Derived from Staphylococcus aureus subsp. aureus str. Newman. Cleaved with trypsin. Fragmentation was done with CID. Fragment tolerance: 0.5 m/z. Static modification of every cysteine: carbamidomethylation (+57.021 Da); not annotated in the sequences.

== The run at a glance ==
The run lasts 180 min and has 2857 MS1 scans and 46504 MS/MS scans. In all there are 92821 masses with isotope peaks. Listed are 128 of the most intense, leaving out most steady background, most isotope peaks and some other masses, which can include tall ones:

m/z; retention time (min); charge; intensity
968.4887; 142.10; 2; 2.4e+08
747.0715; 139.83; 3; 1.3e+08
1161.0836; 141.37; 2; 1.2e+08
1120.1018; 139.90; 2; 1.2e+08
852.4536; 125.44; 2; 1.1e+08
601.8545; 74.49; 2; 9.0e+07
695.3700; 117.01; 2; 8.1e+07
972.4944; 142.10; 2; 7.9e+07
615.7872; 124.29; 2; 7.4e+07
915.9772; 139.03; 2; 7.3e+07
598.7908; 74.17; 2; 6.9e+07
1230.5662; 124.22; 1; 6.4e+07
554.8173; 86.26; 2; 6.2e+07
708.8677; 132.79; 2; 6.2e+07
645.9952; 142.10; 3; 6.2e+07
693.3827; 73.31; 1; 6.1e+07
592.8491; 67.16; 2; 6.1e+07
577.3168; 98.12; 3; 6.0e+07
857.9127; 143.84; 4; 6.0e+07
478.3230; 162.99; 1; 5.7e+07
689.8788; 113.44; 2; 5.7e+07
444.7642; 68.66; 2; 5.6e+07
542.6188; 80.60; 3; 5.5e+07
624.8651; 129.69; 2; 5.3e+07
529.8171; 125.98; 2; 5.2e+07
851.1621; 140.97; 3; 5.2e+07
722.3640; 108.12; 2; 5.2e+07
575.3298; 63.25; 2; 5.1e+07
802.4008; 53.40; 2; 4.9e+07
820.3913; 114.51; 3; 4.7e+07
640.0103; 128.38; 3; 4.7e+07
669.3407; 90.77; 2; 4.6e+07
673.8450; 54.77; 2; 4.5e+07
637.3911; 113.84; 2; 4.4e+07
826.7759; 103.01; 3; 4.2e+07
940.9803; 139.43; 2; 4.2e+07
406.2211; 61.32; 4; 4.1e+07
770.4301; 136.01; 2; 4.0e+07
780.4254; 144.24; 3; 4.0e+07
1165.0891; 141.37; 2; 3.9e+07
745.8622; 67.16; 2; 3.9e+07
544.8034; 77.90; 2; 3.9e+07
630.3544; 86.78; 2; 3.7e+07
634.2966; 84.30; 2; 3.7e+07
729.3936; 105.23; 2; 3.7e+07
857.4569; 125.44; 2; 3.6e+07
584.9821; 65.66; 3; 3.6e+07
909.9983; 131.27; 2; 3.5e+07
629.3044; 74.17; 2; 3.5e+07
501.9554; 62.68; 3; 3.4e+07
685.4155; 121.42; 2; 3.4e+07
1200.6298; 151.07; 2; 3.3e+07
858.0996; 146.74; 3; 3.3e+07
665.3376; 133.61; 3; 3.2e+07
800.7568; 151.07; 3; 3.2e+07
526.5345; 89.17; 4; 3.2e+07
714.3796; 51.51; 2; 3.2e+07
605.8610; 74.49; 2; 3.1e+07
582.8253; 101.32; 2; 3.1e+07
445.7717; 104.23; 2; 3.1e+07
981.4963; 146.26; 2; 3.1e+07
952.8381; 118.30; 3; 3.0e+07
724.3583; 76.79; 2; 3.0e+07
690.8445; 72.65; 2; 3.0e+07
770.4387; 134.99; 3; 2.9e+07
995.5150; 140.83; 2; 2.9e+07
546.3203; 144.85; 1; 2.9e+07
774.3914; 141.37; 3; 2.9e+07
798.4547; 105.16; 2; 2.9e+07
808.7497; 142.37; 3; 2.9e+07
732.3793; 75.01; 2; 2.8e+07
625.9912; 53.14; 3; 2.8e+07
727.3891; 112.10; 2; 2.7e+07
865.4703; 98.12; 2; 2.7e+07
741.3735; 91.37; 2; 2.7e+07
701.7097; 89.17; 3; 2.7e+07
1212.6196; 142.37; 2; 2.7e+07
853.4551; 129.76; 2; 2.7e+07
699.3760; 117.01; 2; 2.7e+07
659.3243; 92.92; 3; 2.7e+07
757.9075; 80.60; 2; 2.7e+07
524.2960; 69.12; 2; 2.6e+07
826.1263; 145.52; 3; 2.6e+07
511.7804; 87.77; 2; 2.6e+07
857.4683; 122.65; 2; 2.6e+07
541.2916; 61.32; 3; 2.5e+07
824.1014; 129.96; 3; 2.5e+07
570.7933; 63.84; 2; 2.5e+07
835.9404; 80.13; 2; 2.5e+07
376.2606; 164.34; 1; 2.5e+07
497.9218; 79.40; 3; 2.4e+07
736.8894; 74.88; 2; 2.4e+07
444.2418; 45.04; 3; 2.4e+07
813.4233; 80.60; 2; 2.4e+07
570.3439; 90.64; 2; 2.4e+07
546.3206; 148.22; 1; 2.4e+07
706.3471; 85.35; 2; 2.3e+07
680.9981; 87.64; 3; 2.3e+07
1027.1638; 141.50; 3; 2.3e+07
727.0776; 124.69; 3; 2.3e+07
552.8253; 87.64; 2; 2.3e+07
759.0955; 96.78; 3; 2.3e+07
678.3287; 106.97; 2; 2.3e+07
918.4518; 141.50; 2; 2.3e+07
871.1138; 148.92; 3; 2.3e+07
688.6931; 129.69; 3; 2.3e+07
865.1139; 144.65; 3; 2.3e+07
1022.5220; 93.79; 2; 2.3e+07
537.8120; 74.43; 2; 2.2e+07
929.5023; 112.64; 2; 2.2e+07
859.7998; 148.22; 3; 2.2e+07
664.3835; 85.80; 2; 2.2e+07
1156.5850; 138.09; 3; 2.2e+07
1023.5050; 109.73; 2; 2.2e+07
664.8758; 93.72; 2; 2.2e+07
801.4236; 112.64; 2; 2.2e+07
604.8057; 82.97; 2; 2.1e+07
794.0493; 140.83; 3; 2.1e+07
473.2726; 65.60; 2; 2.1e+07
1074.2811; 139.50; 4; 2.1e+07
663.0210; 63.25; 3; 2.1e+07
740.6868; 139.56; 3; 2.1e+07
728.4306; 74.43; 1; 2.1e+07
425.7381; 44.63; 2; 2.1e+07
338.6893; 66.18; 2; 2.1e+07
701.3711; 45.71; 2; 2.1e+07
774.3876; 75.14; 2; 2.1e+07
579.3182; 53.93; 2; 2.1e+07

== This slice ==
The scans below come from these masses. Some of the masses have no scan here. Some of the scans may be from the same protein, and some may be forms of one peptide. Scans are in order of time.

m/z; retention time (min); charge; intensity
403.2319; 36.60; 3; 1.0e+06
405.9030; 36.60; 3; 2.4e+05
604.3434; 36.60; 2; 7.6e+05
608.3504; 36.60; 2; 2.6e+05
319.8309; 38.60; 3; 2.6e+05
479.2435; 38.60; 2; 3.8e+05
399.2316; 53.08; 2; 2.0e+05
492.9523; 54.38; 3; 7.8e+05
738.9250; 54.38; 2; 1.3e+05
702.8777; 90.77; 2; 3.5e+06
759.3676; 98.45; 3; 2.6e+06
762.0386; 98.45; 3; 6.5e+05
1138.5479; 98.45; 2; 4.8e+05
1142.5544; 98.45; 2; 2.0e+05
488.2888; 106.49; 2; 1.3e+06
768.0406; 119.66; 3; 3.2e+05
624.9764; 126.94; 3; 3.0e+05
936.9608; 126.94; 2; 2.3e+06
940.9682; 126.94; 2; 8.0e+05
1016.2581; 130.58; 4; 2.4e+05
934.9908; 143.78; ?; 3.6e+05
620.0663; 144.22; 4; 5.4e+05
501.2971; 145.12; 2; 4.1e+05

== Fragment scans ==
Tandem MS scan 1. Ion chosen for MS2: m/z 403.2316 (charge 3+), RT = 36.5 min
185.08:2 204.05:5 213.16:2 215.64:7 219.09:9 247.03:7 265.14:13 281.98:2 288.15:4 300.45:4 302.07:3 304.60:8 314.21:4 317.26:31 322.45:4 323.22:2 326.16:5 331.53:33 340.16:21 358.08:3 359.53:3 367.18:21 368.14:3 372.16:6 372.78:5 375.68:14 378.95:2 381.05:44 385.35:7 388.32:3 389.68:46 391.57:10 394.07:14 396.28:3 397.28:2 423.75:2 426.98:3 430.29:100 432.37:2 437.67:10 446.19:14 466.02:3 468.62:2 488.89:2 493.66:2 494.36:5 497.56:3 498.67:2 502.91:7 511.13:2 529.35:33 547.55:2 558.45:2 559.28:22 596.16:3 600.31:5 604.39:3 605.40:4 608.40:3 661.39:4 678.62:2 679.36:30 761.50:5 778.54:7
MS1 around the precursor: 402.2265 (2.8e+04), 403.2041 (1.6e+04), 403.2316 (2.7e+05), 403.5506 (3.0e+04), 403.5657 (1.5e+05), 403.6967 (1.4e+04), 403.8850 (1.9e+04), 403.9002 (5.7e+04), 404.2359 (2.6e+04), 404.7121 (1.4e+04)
Proposed peptide: LHNENAVLIGK - confident, 99%
Protein: Glutamyl-tRNA(Gln) amidotransferase subunit A (gatA, A6QIC8)
Fragment matches: 317.26 [y3], 430.29 [y4], 529.35 [y5], 265.14 [y5++], 608.40 [b5], 679.36 [b6], 340.16 [b6++], 778.54 [b7], 389.68 [b7++], 446.19 [b8++], 502.91 [b9++], 437.67 [b8-H2O++ or b8-NH3++]

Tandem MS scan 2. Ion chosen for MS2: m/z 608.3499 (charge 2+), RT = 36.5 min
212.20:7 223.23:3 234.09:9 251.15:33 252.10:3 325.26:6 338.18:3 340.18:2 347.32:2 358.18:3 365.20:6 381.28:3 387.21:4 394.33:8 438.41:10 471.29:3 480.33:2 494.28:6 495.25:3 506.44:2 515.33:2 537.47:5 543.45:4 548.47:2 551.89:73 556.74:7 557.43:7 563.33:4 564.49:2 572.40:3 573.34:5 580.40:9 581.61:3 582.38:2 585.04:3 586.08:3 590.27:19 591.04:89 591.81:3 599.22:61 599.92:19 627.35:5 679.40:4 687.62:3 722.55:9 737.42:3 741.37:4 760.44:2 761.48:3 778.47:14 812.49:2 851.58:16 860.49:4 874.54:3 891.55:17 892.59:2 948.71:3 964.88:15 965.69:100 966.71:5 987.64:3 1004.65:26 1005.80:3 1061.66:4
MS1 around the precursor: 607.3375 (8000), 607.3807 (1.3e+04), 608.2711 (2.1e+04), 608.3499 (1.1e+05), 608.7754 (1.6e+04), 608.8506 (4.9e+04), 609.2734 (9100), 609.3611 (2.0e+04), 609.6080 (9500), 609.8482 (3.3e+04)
Compared with scan 1, this peptide measures about 8.01 Da heavier. The peaks in common include scan 1's b6 and b7. Moved by the same mass: that scan's y3 to 325.26, y4 to 438.41, y5 to 537.47.
Proposed peptide: LHNENAVLIGK(+8.01) - confident, 99%
Protein: Glutamyl-tRNA(Gln) amidotransferase subunit A (gatA, A6QIC8)
Fragment matches: 212.20 [y2], 325.26 [y3], 438.41 [y4], 537.47 [y5], 722.55 [y7], 851.58 [y8], 965.69 [y9], 551.89 [y10++], 251.15 [b2], 365.20 [b3], 494.28 [b4], 679.40 [b6], 778.47 [b7], 891.55 [b8], 1004.65 [b9], 1061.66 [b10], 347.32 [b3-H2O], 590.27 [b5-H2O], 760.44 [b7-H2O], 761.48 [b7-NH3], 874.54 [b8-NH3], 987.64 [b9-NH3], 223.23 [a2], 580.40 [a5], 599.22 [p-H2O++], 892.59 [b8 isotope], 966.71 [y9 isotope], 1005.80 [b9 isotope]

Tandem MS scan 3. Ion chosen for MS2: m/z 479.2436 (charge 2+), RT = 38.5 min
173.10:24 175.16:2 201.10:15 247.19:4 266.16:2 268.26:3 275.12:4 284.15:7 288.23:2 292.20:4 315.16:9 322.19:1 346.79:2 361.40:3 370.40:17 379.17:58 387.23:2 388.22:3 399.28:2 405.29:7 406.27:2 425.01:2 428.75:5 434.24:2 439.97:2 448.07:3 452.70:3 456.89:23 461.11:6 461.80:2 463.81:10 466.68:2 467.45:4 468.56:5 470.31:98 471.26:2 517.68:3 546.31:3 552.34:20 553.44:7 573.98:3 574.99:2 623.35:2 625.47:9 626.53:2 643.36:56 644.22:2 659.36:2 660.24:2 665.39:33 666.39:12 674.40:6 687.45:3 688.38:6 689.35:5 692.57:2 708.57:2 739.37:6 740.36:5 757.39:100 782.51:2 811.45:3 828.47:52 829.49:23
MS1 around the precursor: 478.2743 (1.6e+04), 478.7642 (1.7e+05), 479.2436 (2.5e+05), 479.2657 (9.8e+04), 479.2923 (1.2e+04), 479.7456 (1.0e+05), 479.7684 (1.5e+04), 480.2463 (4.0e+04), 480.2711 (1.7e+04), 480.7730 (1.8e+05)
Proposed peptide: TVNPFDHK - confident, 99%
Protein: Glutamyl-tRNA(Gln) amidotransferase subunit A (gatA, A6QIC8)
Fragment matches: 284.15 [y2], 546.31 [y4], 643.36 [y5], 757.39 [y6], 379.17 [y6++], 428.75 [y7++], 201.10 [b2], 315.16 [b3], 674.40 [b6], 811.45 [b7], 266.16 [y2-H2O], 739.37 [y6-H2O], 370.40 [y6-H2O++], 173.10 [a2], 470.31 [p-H2O++], 644.22 [y5 isotope]

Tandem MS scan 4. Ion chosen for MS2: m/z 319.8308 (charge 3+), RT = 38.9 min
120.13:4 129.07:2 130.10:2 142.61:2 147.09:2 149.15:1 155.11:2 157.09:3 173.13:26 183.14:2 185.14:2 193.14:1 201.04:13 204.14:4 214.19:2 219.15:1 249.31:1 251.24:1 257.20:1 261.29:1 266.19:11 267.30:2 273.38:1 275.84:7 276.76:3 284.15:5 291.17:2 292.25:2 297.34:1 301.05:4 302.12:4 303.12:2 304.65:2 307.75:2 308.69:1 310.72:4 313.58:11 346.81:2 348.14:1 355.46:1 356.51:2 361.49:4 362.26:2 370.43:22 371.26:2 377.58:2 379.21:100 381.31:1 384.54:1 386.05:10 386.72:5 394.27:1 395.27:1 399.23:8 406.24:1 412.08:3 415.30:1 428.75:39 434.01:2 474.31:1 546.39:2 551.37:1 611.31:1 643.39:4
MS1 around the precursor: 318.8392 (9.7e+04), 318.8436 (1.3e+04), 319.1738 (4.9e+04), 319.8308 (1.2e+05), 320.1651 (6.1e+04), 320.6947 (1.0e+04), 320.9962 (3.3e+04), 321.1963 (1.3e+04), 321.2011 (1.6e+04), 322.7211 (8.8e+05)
Same neutral mass as scan 3, at another charge and at about the same time. Recurring here: scan 3's b2, y2, y4, y5, y6++ and y7++.
Proposed peptide: TVNPFDHK - confident, 99%
Protein: Glutamyl-tRNA(Gln) amidotransferase subunit A (gatA, A6QIC8)
Fragment matches: 147.09 [y1], 284.15 [y2], 399.23 [y3], 546.39 [y4], 643.39 [y5], 379.21 [y6++], 428.75 [y7++], 201.04 [b2], 412.08 [b4], 129.07 [y1-H2O], 266.19 [y2-H2O], 370.43 [y6-H2O++], 173.13 [a2], 120.13 [imm(F)]

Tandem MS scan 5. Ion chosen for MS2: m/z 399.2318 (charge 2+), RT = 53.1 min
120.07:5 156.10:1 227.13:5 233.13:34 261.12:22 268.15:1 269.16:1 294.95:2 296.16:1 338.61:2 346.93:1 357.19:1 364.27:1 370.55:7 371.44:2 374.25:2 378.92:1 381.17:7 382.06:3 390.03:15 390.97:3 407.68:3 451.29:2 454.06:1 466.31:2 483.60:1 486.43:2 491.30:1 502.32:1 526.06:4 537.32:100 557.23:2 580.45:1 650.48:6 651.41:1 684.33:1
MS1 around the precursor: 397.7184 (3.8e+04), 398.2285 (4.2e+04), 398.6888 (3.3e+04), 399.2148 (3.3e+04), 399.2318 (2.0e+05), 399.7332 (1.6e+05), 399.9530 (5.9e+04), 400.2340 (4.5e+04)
Proposed peptide: LFATFAK - confident, 98%
Protein: Amino acid permease (yifK_1, A0A380DWM1)
Fragment matches: 537.32 [y5], 261.12 [b2], 233.13 [a2], 390.03 [p-H2O++], 120.07 [imm(F)]

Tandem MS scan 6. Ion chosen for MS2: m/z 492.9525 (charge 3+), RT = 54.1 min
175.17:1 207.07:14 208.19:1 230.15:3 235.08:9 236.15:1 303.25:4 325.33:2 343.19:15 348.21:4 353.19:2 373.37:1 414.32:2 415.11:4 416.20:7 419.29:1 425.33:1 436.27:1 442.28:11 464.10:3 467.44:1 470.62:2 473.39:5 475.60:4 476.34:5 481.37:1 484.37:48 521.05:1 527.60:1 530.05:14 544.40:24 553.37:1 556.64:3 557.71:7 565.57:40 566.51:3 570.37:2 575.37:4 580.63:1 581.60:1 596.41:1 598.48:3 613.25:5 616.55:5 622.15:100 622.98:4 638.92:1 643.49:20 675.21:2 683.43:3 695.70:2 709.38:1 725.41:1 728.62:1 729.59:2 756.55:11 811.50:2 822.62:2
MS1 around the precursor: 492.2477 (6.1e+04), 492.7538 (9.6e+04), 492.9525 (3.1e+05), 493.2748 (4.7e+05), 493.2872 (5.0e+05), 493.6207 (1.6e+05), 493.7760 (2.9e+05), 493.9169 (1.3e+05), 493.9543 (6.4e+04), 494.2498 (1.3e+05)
Proposed peptide: SFLALDKENAIKK - confident, 99%
Protein: Glutamyl-tRNA(Gln) amidotransferase subunit A (gatA, A6QIC8)
Fragment matches: 230.15 [y4++], 473.39 [y8++], 530.05 [y9++], 565.57 [y10++], 622.15 [y11++], 695.70 [y12++], 235.08 [b2], 348.21 [b3], 442.28 [y4-NH3], 207.07 [a2], 343.19 [y6-NH3++ or y6-H2O++]

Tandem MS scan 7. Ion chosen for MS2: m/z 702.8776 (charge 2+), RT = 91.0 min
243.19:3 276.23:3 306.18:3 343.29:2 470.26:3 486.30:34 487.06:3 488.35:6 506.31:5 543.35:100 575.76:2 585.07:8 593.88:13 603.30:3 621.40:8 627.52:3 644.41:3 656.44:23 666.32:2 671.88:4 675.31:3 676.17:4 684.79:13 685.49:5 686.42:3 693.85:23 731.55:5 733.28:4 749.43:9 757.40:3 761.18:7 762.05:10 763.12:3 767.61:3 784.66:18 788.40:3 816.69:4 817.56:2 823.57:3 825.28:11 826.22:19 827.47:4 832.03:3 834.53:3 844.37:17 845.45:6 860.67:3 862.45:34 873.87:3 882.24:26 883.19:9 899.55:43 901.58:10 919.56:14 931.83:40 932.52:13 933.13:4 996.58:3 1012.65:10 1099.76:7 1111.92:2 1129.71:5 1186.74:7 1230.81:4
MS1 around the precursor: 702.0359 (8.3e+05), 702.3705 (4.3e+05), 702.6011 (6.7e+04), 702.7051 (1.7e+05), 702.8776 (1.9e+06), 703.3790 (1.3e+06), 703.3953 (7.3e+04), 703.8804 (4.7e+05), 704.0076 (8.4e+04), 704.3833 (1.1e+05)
Proposed peptide: FASSLDQIGPLTR - confident, 99%
Protein: Glutamyl-tRNA(Gln) amidotransferase subunit A (gatA, A6QIC8)
Fragment matches: 276.23 [y2], 486.30 [y4], 543.35 [y5], 656.44 [y6], 784.66 [y7], 899.55 [y8], 1012.65 [y9], 1099.76 [y10], 1186.74 [y11], 593.88 [y11++], 306.18 [b3], 506.31 [b5], 621.40 [b6], 749.43 [b7], 862.45 [b8], 919.56 [b9], 1129.71 [b11], 1230.81 [b12], 585.07 [y11-H2O++], 488.35 [b5-H2O], 603.30 [b6-H2O], 731.55 [b7-H2O], 844.37 [b8-H2O], 901.58 [b9-H2O], 834.53 [a8], 693.85 [p-H2O++]

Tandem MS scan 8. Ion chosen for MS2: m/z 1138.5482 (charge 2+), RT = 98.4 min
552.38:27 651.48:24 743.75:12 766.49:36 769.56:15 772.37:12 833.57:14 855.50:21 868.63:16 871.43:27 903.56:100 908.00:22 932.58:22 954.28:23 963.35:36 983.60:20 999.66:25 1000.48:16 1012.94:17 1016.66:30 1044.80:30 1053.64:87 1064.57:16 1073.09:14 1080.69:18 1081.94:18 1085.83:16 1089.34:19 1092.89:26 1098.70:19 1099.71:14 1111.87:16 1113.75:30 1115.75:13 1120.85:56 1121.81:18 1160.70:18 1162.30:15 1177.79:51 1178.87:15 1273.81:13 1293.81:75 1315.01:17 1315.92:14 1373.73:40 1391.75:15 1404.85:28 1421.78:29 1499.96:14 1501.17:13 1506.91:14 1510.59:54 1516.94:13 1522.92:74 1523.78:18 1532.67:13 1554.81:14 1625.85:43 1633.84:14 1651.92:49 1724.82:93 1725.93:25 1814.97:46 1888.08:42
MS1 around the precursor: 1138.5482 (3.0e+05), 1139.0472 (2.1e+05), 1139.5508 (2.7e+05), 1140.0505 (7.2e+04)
Proposed peptide: VAYQYETQYNLHDVYEKL - confident, 99%
Protein: Glutamyl-tRNA(Gln) amidotransferase subunit A (gatA, A6QIC8)
Fragment matches: 552.38 [y4], 651.48 [y5], 766.49 [y6], 903.56 [y7], 1016.66 [y8], 1293.81 [y10], 1421.78 [y11], 1522.92 [y12], 1651.92 [y13], 1814.97 [y14], 908.00 [y14++], 1053.64 [y16++], 1089.34 [y17++], 855.50 [b7], 983.60 [b8], 1373.73 [b11], 1625.85 [b13], 1724.82 [b14], 1888.08 [b15], 1073.09 [b17++], 999.66 [y8-NH3], 1633.84 [y13-H2O], 1000.48 [y8-NH3 isotope], 1523.78 [y12 isotope], 1725.93 [b14 isotope]

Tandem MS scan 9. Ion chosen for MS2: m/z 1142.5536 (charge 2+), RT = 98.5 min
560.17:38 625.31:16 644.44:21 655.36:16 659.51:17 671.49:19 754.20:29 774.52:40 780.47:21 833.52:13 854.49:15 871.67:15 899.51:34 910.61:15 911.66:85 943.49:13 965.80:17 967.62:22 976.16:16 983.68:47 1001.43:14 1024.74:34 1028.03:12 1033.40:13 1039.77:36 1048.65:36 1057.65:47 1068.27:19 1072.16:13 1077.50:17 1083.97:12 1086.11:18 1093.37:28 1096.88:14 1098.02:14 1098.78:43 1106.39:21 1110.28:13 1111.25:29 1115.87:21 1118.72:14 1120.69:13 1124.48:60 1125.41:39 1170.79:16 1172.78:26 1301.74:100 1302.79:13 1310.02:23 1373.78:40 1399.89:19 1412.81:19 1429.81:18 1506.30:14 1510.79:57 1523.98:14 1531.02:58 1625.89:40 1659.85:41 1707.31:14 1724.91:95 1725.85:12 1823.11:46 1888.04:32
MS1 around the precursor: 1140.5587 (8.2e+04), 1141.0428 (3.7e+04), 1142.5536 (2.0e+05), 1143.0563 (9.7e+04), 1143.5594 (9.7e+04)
Against scan 8, the neutral mass is about 8.01 Da heavier. The peaks in common include scan 8's b8, b11, b13, b14 and b15. Moved by the same mass: scan 8's y4 to 560.17, y5 to 659.51, y6 to 774.52, y7 to 911.66, y8 to 1024.74.
Proposed peptide: VAYQYETQYNLHDVYEK(+8.01)L - confident, 99%
Protein: Glutamyl-tRNA(Gln) amidotransferase subunit A (gatA, A6QIC8)
Fragment matches: 560.17 [y4], 659.51 [y5], 774.52 [y6], 911.66 [y7], 1024.74 [y8], 1301.74 [y10], 1429.81 [y11], 1531.02 [y12], 1659.85 [y13], 1823.11 [y14], 976.16 [y15++], 1057.65 [y16++], 1093.37 [y17++], 625.31 [b5], 983.68 [b8], 1373.78 [b11], 1510.79 [b12], 1625.89 [b13], 1724.91 [b14], 1888.04 [b15], 1120.69 [y9-H2O], 1412.81 [y11-NH3], 1302.79 [y10 isotope], 1725.85 [b14 isotope]

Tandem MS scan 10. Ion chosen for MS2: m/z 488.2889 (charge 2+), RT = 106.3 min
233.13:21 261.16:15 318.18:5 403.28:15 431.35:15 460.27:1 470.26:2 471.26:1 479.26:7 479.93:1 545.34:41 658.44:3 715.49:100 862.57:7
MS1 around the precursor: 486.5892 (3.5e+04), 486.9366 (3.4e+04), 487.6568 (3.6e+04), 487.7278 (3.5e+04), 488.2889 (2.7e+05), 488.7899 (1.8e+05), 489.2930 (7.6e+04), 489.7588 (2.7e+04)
Proposed peptide: LFGIPMGIK - confident, 99%
Protein: Glutamyl-tRNA(Gln) amidotransferase subunit A (gatA, A6QIC8)
Fragment matches: 545.34 [y5], 658.44 [y6], 715.49 [y7], 862.57 [y8], 261.16 [b2], 318.18 [b3], 431.35 [b4], 233.13 [a2], 403.28 [a4], 479.26 [p-H2O++]

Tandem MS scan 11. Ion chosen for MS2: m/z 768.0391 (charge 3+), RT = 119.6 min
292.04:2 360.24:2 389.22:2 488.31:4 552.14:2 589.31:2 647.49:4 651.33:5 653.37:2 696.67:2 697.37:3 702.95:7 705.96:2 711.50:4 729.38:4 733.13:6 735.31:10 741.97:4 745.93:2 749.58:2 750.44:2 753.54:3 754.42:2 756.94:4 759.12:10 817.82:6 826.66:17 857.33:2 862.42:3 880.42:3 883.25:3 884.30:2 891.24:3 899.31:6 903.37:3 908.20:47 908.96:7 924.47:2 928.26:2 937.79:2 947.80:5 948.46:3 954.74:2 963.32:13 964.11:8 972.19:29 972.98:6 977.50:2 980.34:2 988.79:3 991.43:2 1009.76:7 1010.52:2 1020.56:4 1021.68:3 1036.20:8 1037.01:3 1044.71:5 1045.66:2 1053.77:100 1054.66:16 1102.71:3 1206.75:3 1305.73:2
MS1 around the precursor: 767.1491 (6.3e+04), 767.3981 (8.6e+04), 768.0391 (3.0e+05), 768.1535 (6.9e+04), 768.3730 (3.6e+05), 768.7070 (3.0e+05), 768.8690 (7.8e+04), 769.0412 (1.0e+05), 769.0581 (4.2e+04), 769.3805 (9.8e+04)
Relative to scan 8, the neutral mass is about 26.01 Da heavier. Recurring here: that scan's y7, y14++ and y16++.
Proposed peptide: (+26.02)-VAYQYETQYNLHDVYEKL - likely, 80%
Protein: Glutamyl-tRNA(Gln) amidotransferase subunit A (gatA, A6QIC8), if the peptide is right
Fragment matches: 903.37 [y7], 647.49 [y10++], 711.50 [y11++], 908.20 [y14++], 972.19 [y15++], 1053.77 [y16++], 360.24 [b3], 488.31 [b4], 826.66 [y13++ or b13++], 963.32 [y15-H2O++ or y15-NH3++]

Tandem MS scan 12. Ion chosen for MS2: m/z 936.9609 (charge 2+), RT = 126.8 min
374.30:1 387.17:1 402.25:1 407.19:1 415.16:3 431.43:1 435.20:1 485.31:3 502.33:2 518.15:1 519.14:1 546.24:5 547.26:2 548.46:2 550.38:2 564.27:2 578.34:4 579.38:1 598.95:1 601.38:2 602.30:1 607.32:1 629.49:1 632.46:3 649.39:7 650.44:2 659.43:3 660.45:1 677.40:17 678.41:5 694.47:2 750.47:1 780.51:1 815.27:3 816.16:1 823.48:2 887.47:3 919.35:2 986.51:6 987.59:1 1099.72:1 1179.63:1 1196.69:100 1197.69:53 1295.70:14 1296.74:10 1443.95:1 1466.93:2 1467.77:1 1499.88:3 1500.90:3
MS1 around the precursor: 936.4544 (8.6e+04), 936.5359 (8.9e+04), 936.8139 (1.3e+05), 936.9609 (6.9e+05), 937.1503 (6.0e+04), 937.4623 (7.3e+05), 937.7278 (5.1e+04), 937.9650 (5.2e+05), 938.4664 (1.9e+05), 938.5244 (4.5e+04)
Proposed peptide: MLEGFVPIYESTVMEK - confident, 99%
Protein: Glutamyl-tRNA(Gln) amidotransferase subunit A (gatA, A6QIC8)
Fragment matches: 823.48 [y7], 986.51 [y8], 1196.69 [y10], 1295.70 [y11], 1499.88 [y13], 578.34 [b5], 677.40 [b6], 887.47 [b8], 1466.93 [b13], 659.43 [b6-H2O], 649.39 [a6], 579.38 [b5 isotope], 660.45 [b6-H2O isotope], 678.41 [b6 isotope], 987.59 [y8 isotope], 1197.69 [y10 isotope], 1296.74 [y11 isotope], 1467.77 [b13 isotope], 1500.90 [y13 isotope]

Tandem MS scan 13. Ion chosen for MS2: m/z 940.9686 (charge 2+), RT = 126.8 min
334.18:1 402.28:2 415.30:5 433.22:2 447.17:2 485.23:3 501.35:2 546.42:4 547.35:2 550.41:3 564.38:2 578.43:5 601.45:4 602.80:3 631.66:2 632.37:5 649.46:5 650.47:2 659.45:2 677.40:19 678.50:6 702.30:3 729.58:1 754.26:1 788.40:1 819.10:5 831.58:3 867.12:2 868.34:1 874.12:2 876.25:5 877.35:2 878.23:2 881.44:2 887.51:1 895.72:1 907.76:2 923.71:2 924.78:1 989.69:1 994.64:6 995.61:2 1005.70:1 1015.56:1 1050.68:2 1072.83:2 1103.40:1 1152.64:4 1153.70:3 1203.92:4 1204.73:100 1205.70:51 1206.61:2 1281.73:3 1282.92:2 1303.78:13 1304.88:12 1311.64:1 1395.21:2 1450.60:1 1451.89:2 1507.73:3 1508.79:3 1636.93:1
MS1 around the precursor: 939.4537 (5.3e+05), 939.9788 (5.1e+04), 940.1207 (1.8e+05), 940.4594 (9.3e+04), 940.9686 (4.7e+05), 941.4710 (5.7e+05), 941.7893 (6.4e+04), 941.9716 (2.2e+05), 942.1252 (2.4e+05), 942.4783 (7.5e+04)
Compared with scan 12, the neutral mass is about 8.02 Da heavier. Shared peaks include that scan's b5 and b6. Moved by the same mass: that scan's y7 to 831.58, y8 to 994.64, y10 to 1204.73, y11 to 1303.78, y13 to 1507.73.
Proposed peptide: MLEGFVPIYESTVMEK(+8.01) - confident, 99%
Protein: Glutamyl-tRNA(Gln) amidotransferase subunit A (gatA, A6QIC8)
Fragment matches: 415.30 [y3], 702.30 [y6], 831.58 [y7], 994.64 [y8], 1204.73 [y10], 1303.78 [y11], 1507.73 [y13], 819.10 [y14++], 578.43 [b5], 677.40 [b6], 659.45 [b6-H2O], 550.41 [a5], 649.46 [a6], 678.50 [b6 isotope], 995.61 [y8 isotope], 1205.70 [y10 isotope], 1304.88 [y11 isotope], 1508.79 [y13 isotope]

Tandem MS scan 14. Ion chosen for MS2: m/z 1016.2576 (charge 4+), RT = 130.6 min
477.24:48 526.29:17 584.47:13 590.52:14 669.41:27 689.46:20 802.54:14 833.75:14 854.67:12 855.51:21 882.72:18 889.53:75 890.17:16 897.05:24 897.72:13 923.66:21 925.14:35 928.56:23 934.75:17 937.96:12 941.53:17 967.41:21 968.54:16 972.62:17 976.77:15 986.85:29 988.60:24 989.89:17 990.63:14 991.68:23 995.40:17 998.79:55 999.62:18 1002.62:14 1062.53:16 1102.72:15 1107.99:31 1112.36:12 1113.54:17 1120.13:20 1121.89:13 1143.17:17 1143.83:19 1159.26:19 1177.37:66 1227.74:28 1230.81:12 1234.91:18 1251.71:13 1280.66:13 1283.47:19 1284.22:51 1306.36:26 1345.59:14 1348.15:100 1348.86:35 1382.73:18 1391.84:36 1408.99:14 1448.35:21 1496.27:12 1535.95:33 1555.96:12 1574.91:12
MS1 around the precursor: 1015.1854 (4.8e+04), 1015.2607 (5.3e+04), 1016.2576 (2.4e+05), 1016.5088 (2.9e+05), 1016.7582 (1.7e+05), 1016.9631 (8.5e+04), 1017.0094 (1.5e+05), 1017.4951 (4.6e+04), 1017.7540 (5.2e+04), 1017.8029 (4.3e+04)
Proposed peptide: NVKDNAIVLEAISGADVNDSTSAPVDDVDFTSEIGKDIK - confident, 99%
Protein: Glutamyl-tRNA(Gln) amidotransferase subunit A (gatA, A6QIC8)
Fragment matches: 802.54 [y7], 889.53 [y8], 990.63 [y9], 925.14 [y17++], 1062.53 [y20++], 1120.13 [y21++], 1177.37 [y22++], 1284.22 [y24++], 1348.15 [y26++], 1391.84 [y27++], 1448.35 [y28++], 854.67 [b8], 967.41 [b9], 584.47 [b11++], 1280.66 [b12], 855.51 [b17++], 1107.99 [b22++], 1143.17 [b23++], 972.62 [y9-H2O], 968.54 [b9 isotope]

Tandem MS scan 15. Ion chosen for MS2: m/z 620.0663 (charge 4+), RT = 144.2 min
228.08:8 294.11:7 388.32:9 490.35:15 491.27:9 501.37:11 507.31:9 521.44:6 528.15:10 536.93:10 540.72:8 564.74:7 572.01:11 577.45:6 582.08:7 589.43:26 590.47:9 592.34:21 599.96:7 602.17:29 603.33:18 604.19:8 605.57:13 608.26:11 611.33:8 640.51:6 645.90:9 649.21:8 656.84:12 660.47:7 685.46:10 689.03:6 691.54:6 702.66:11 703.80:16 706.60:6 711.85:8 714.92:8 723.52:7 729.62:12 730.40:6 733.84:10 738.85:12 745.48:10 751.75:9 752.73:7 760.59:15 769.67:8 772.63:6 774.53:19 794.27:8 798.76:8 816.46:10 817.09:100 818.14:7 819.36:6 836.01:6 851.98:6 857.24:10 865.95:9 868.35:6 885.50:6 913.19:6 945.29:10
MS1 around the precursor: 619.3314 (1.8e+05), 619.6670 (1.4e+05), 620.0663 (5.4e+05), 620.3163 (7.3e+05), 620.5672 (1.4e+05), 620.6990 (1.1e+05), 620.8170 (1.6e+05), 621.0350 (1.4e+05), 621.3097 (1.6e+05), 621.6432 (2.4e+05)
Proposed peptide: EYLGEGVADDVKEAVQNAVETLK - confident, 99%
Protein: Glutamyl-tRNA(Gln) amidotransferase subunit A (gatA, A6QIC8)
Fragment matches: 490.35 [y4], 589.43 [y5], 660.47 [y6], 774.53 [y7], 501.37 [y9++], 536.93 [y10++], 714.92 [y13++], 772.63 [y14++], 592.34 [b5], 649.21 [b6], 703.80 [b13++], 738.85 [b14++], 945.29 [b18++], 885.50 [y8-NH3], 590.47 [y5 isotope]

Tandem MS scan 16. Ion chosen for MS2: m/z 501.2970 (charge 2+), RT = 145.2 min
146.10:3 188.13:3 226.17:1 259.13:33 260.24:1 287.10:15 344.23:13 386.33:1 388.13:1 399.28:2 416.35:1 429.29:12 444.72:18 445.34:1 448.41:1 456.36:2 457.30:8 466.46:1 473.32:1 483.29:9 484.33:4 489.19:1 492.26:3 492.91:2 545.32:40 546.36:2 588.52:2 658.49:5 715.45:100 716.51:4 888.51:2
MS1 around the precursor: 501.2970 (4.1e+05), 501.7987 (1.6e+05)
Proposed peptide: not identified

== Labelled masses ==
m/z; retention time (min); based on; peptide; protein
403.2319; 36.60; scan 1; LHNENAVLIGK; gatA
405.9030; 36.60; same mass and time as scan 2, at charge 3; LHNENAVLIGK(+8.01); gatA
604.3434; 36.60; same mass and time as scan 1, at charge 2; LHNENAVLIGK; gatA
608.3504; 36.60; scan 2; LHNENAVLIGK(+8.01); gatA
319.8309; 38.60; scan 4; TVNPFDHK; gatA
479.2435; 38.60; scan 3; TVNPFDHK; gatA
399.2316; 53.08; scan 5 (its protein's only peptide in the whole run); LFATFAK; Amino acid permease (A0A380DWM1) (rests on one peptide)
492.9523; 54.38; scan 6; SFLALDKENAIKK; gatA
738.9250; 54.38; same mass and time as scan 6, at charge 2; SFLALDKENAIKK; gatA
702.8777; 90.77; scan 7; FASSLDQIGPLTR; gatA
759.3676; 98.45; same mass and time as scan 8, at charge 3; VAYQYETQYNLHDVYEKL; gatA
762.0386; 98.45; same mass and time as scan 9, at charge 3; VAYQYETQYNLHDVYEK(+8.01)L; gatA
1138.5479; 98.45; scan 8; VAYQYETQYNLHDVYEKL; gatA
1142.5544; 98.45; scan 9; VAYQYETQYNLHDVYEK(+8.01)L; gatA
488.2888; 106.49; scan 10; LFGIPMGIK; gatA
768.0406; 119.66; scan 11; (+26.02)-VAYQYETQYNLHDVYEKL (uncertain); gatA, if the peptide is right
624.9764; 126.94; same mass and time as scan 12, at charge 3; MLEGFVPIYESTVMEK; gatA
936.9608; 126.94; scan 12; MLEGFVPIYESTVMEK; gatA
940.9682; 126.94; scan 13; MLEGFVPIYESTVMEK(+8.01); gatA
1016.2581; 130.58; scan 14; NVKDNAIVLEAISGADVNDSTSAPVDDVDFTSEIGKDIK; gatA
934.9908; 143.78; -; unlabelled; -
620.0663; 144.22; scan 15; EYLGEGVADDVKEAVQNAVETLK; gatA
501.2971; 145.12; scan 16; unlabelled; -

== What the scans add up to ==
- Scans 1, 2, 3, 4, 6, 7, 8, 9, 10, 12, 13, 14 and 15: 9 peptides of Glutamyl-tRNA(Gln) amidotransferase subunit A (gatA, A6QIC8). These scans cover residues 42-54, 71-79, 95-121, 141-148, 206-257, 266-288 and 468-485 of its 485 residues. Scan 11 may belong here too.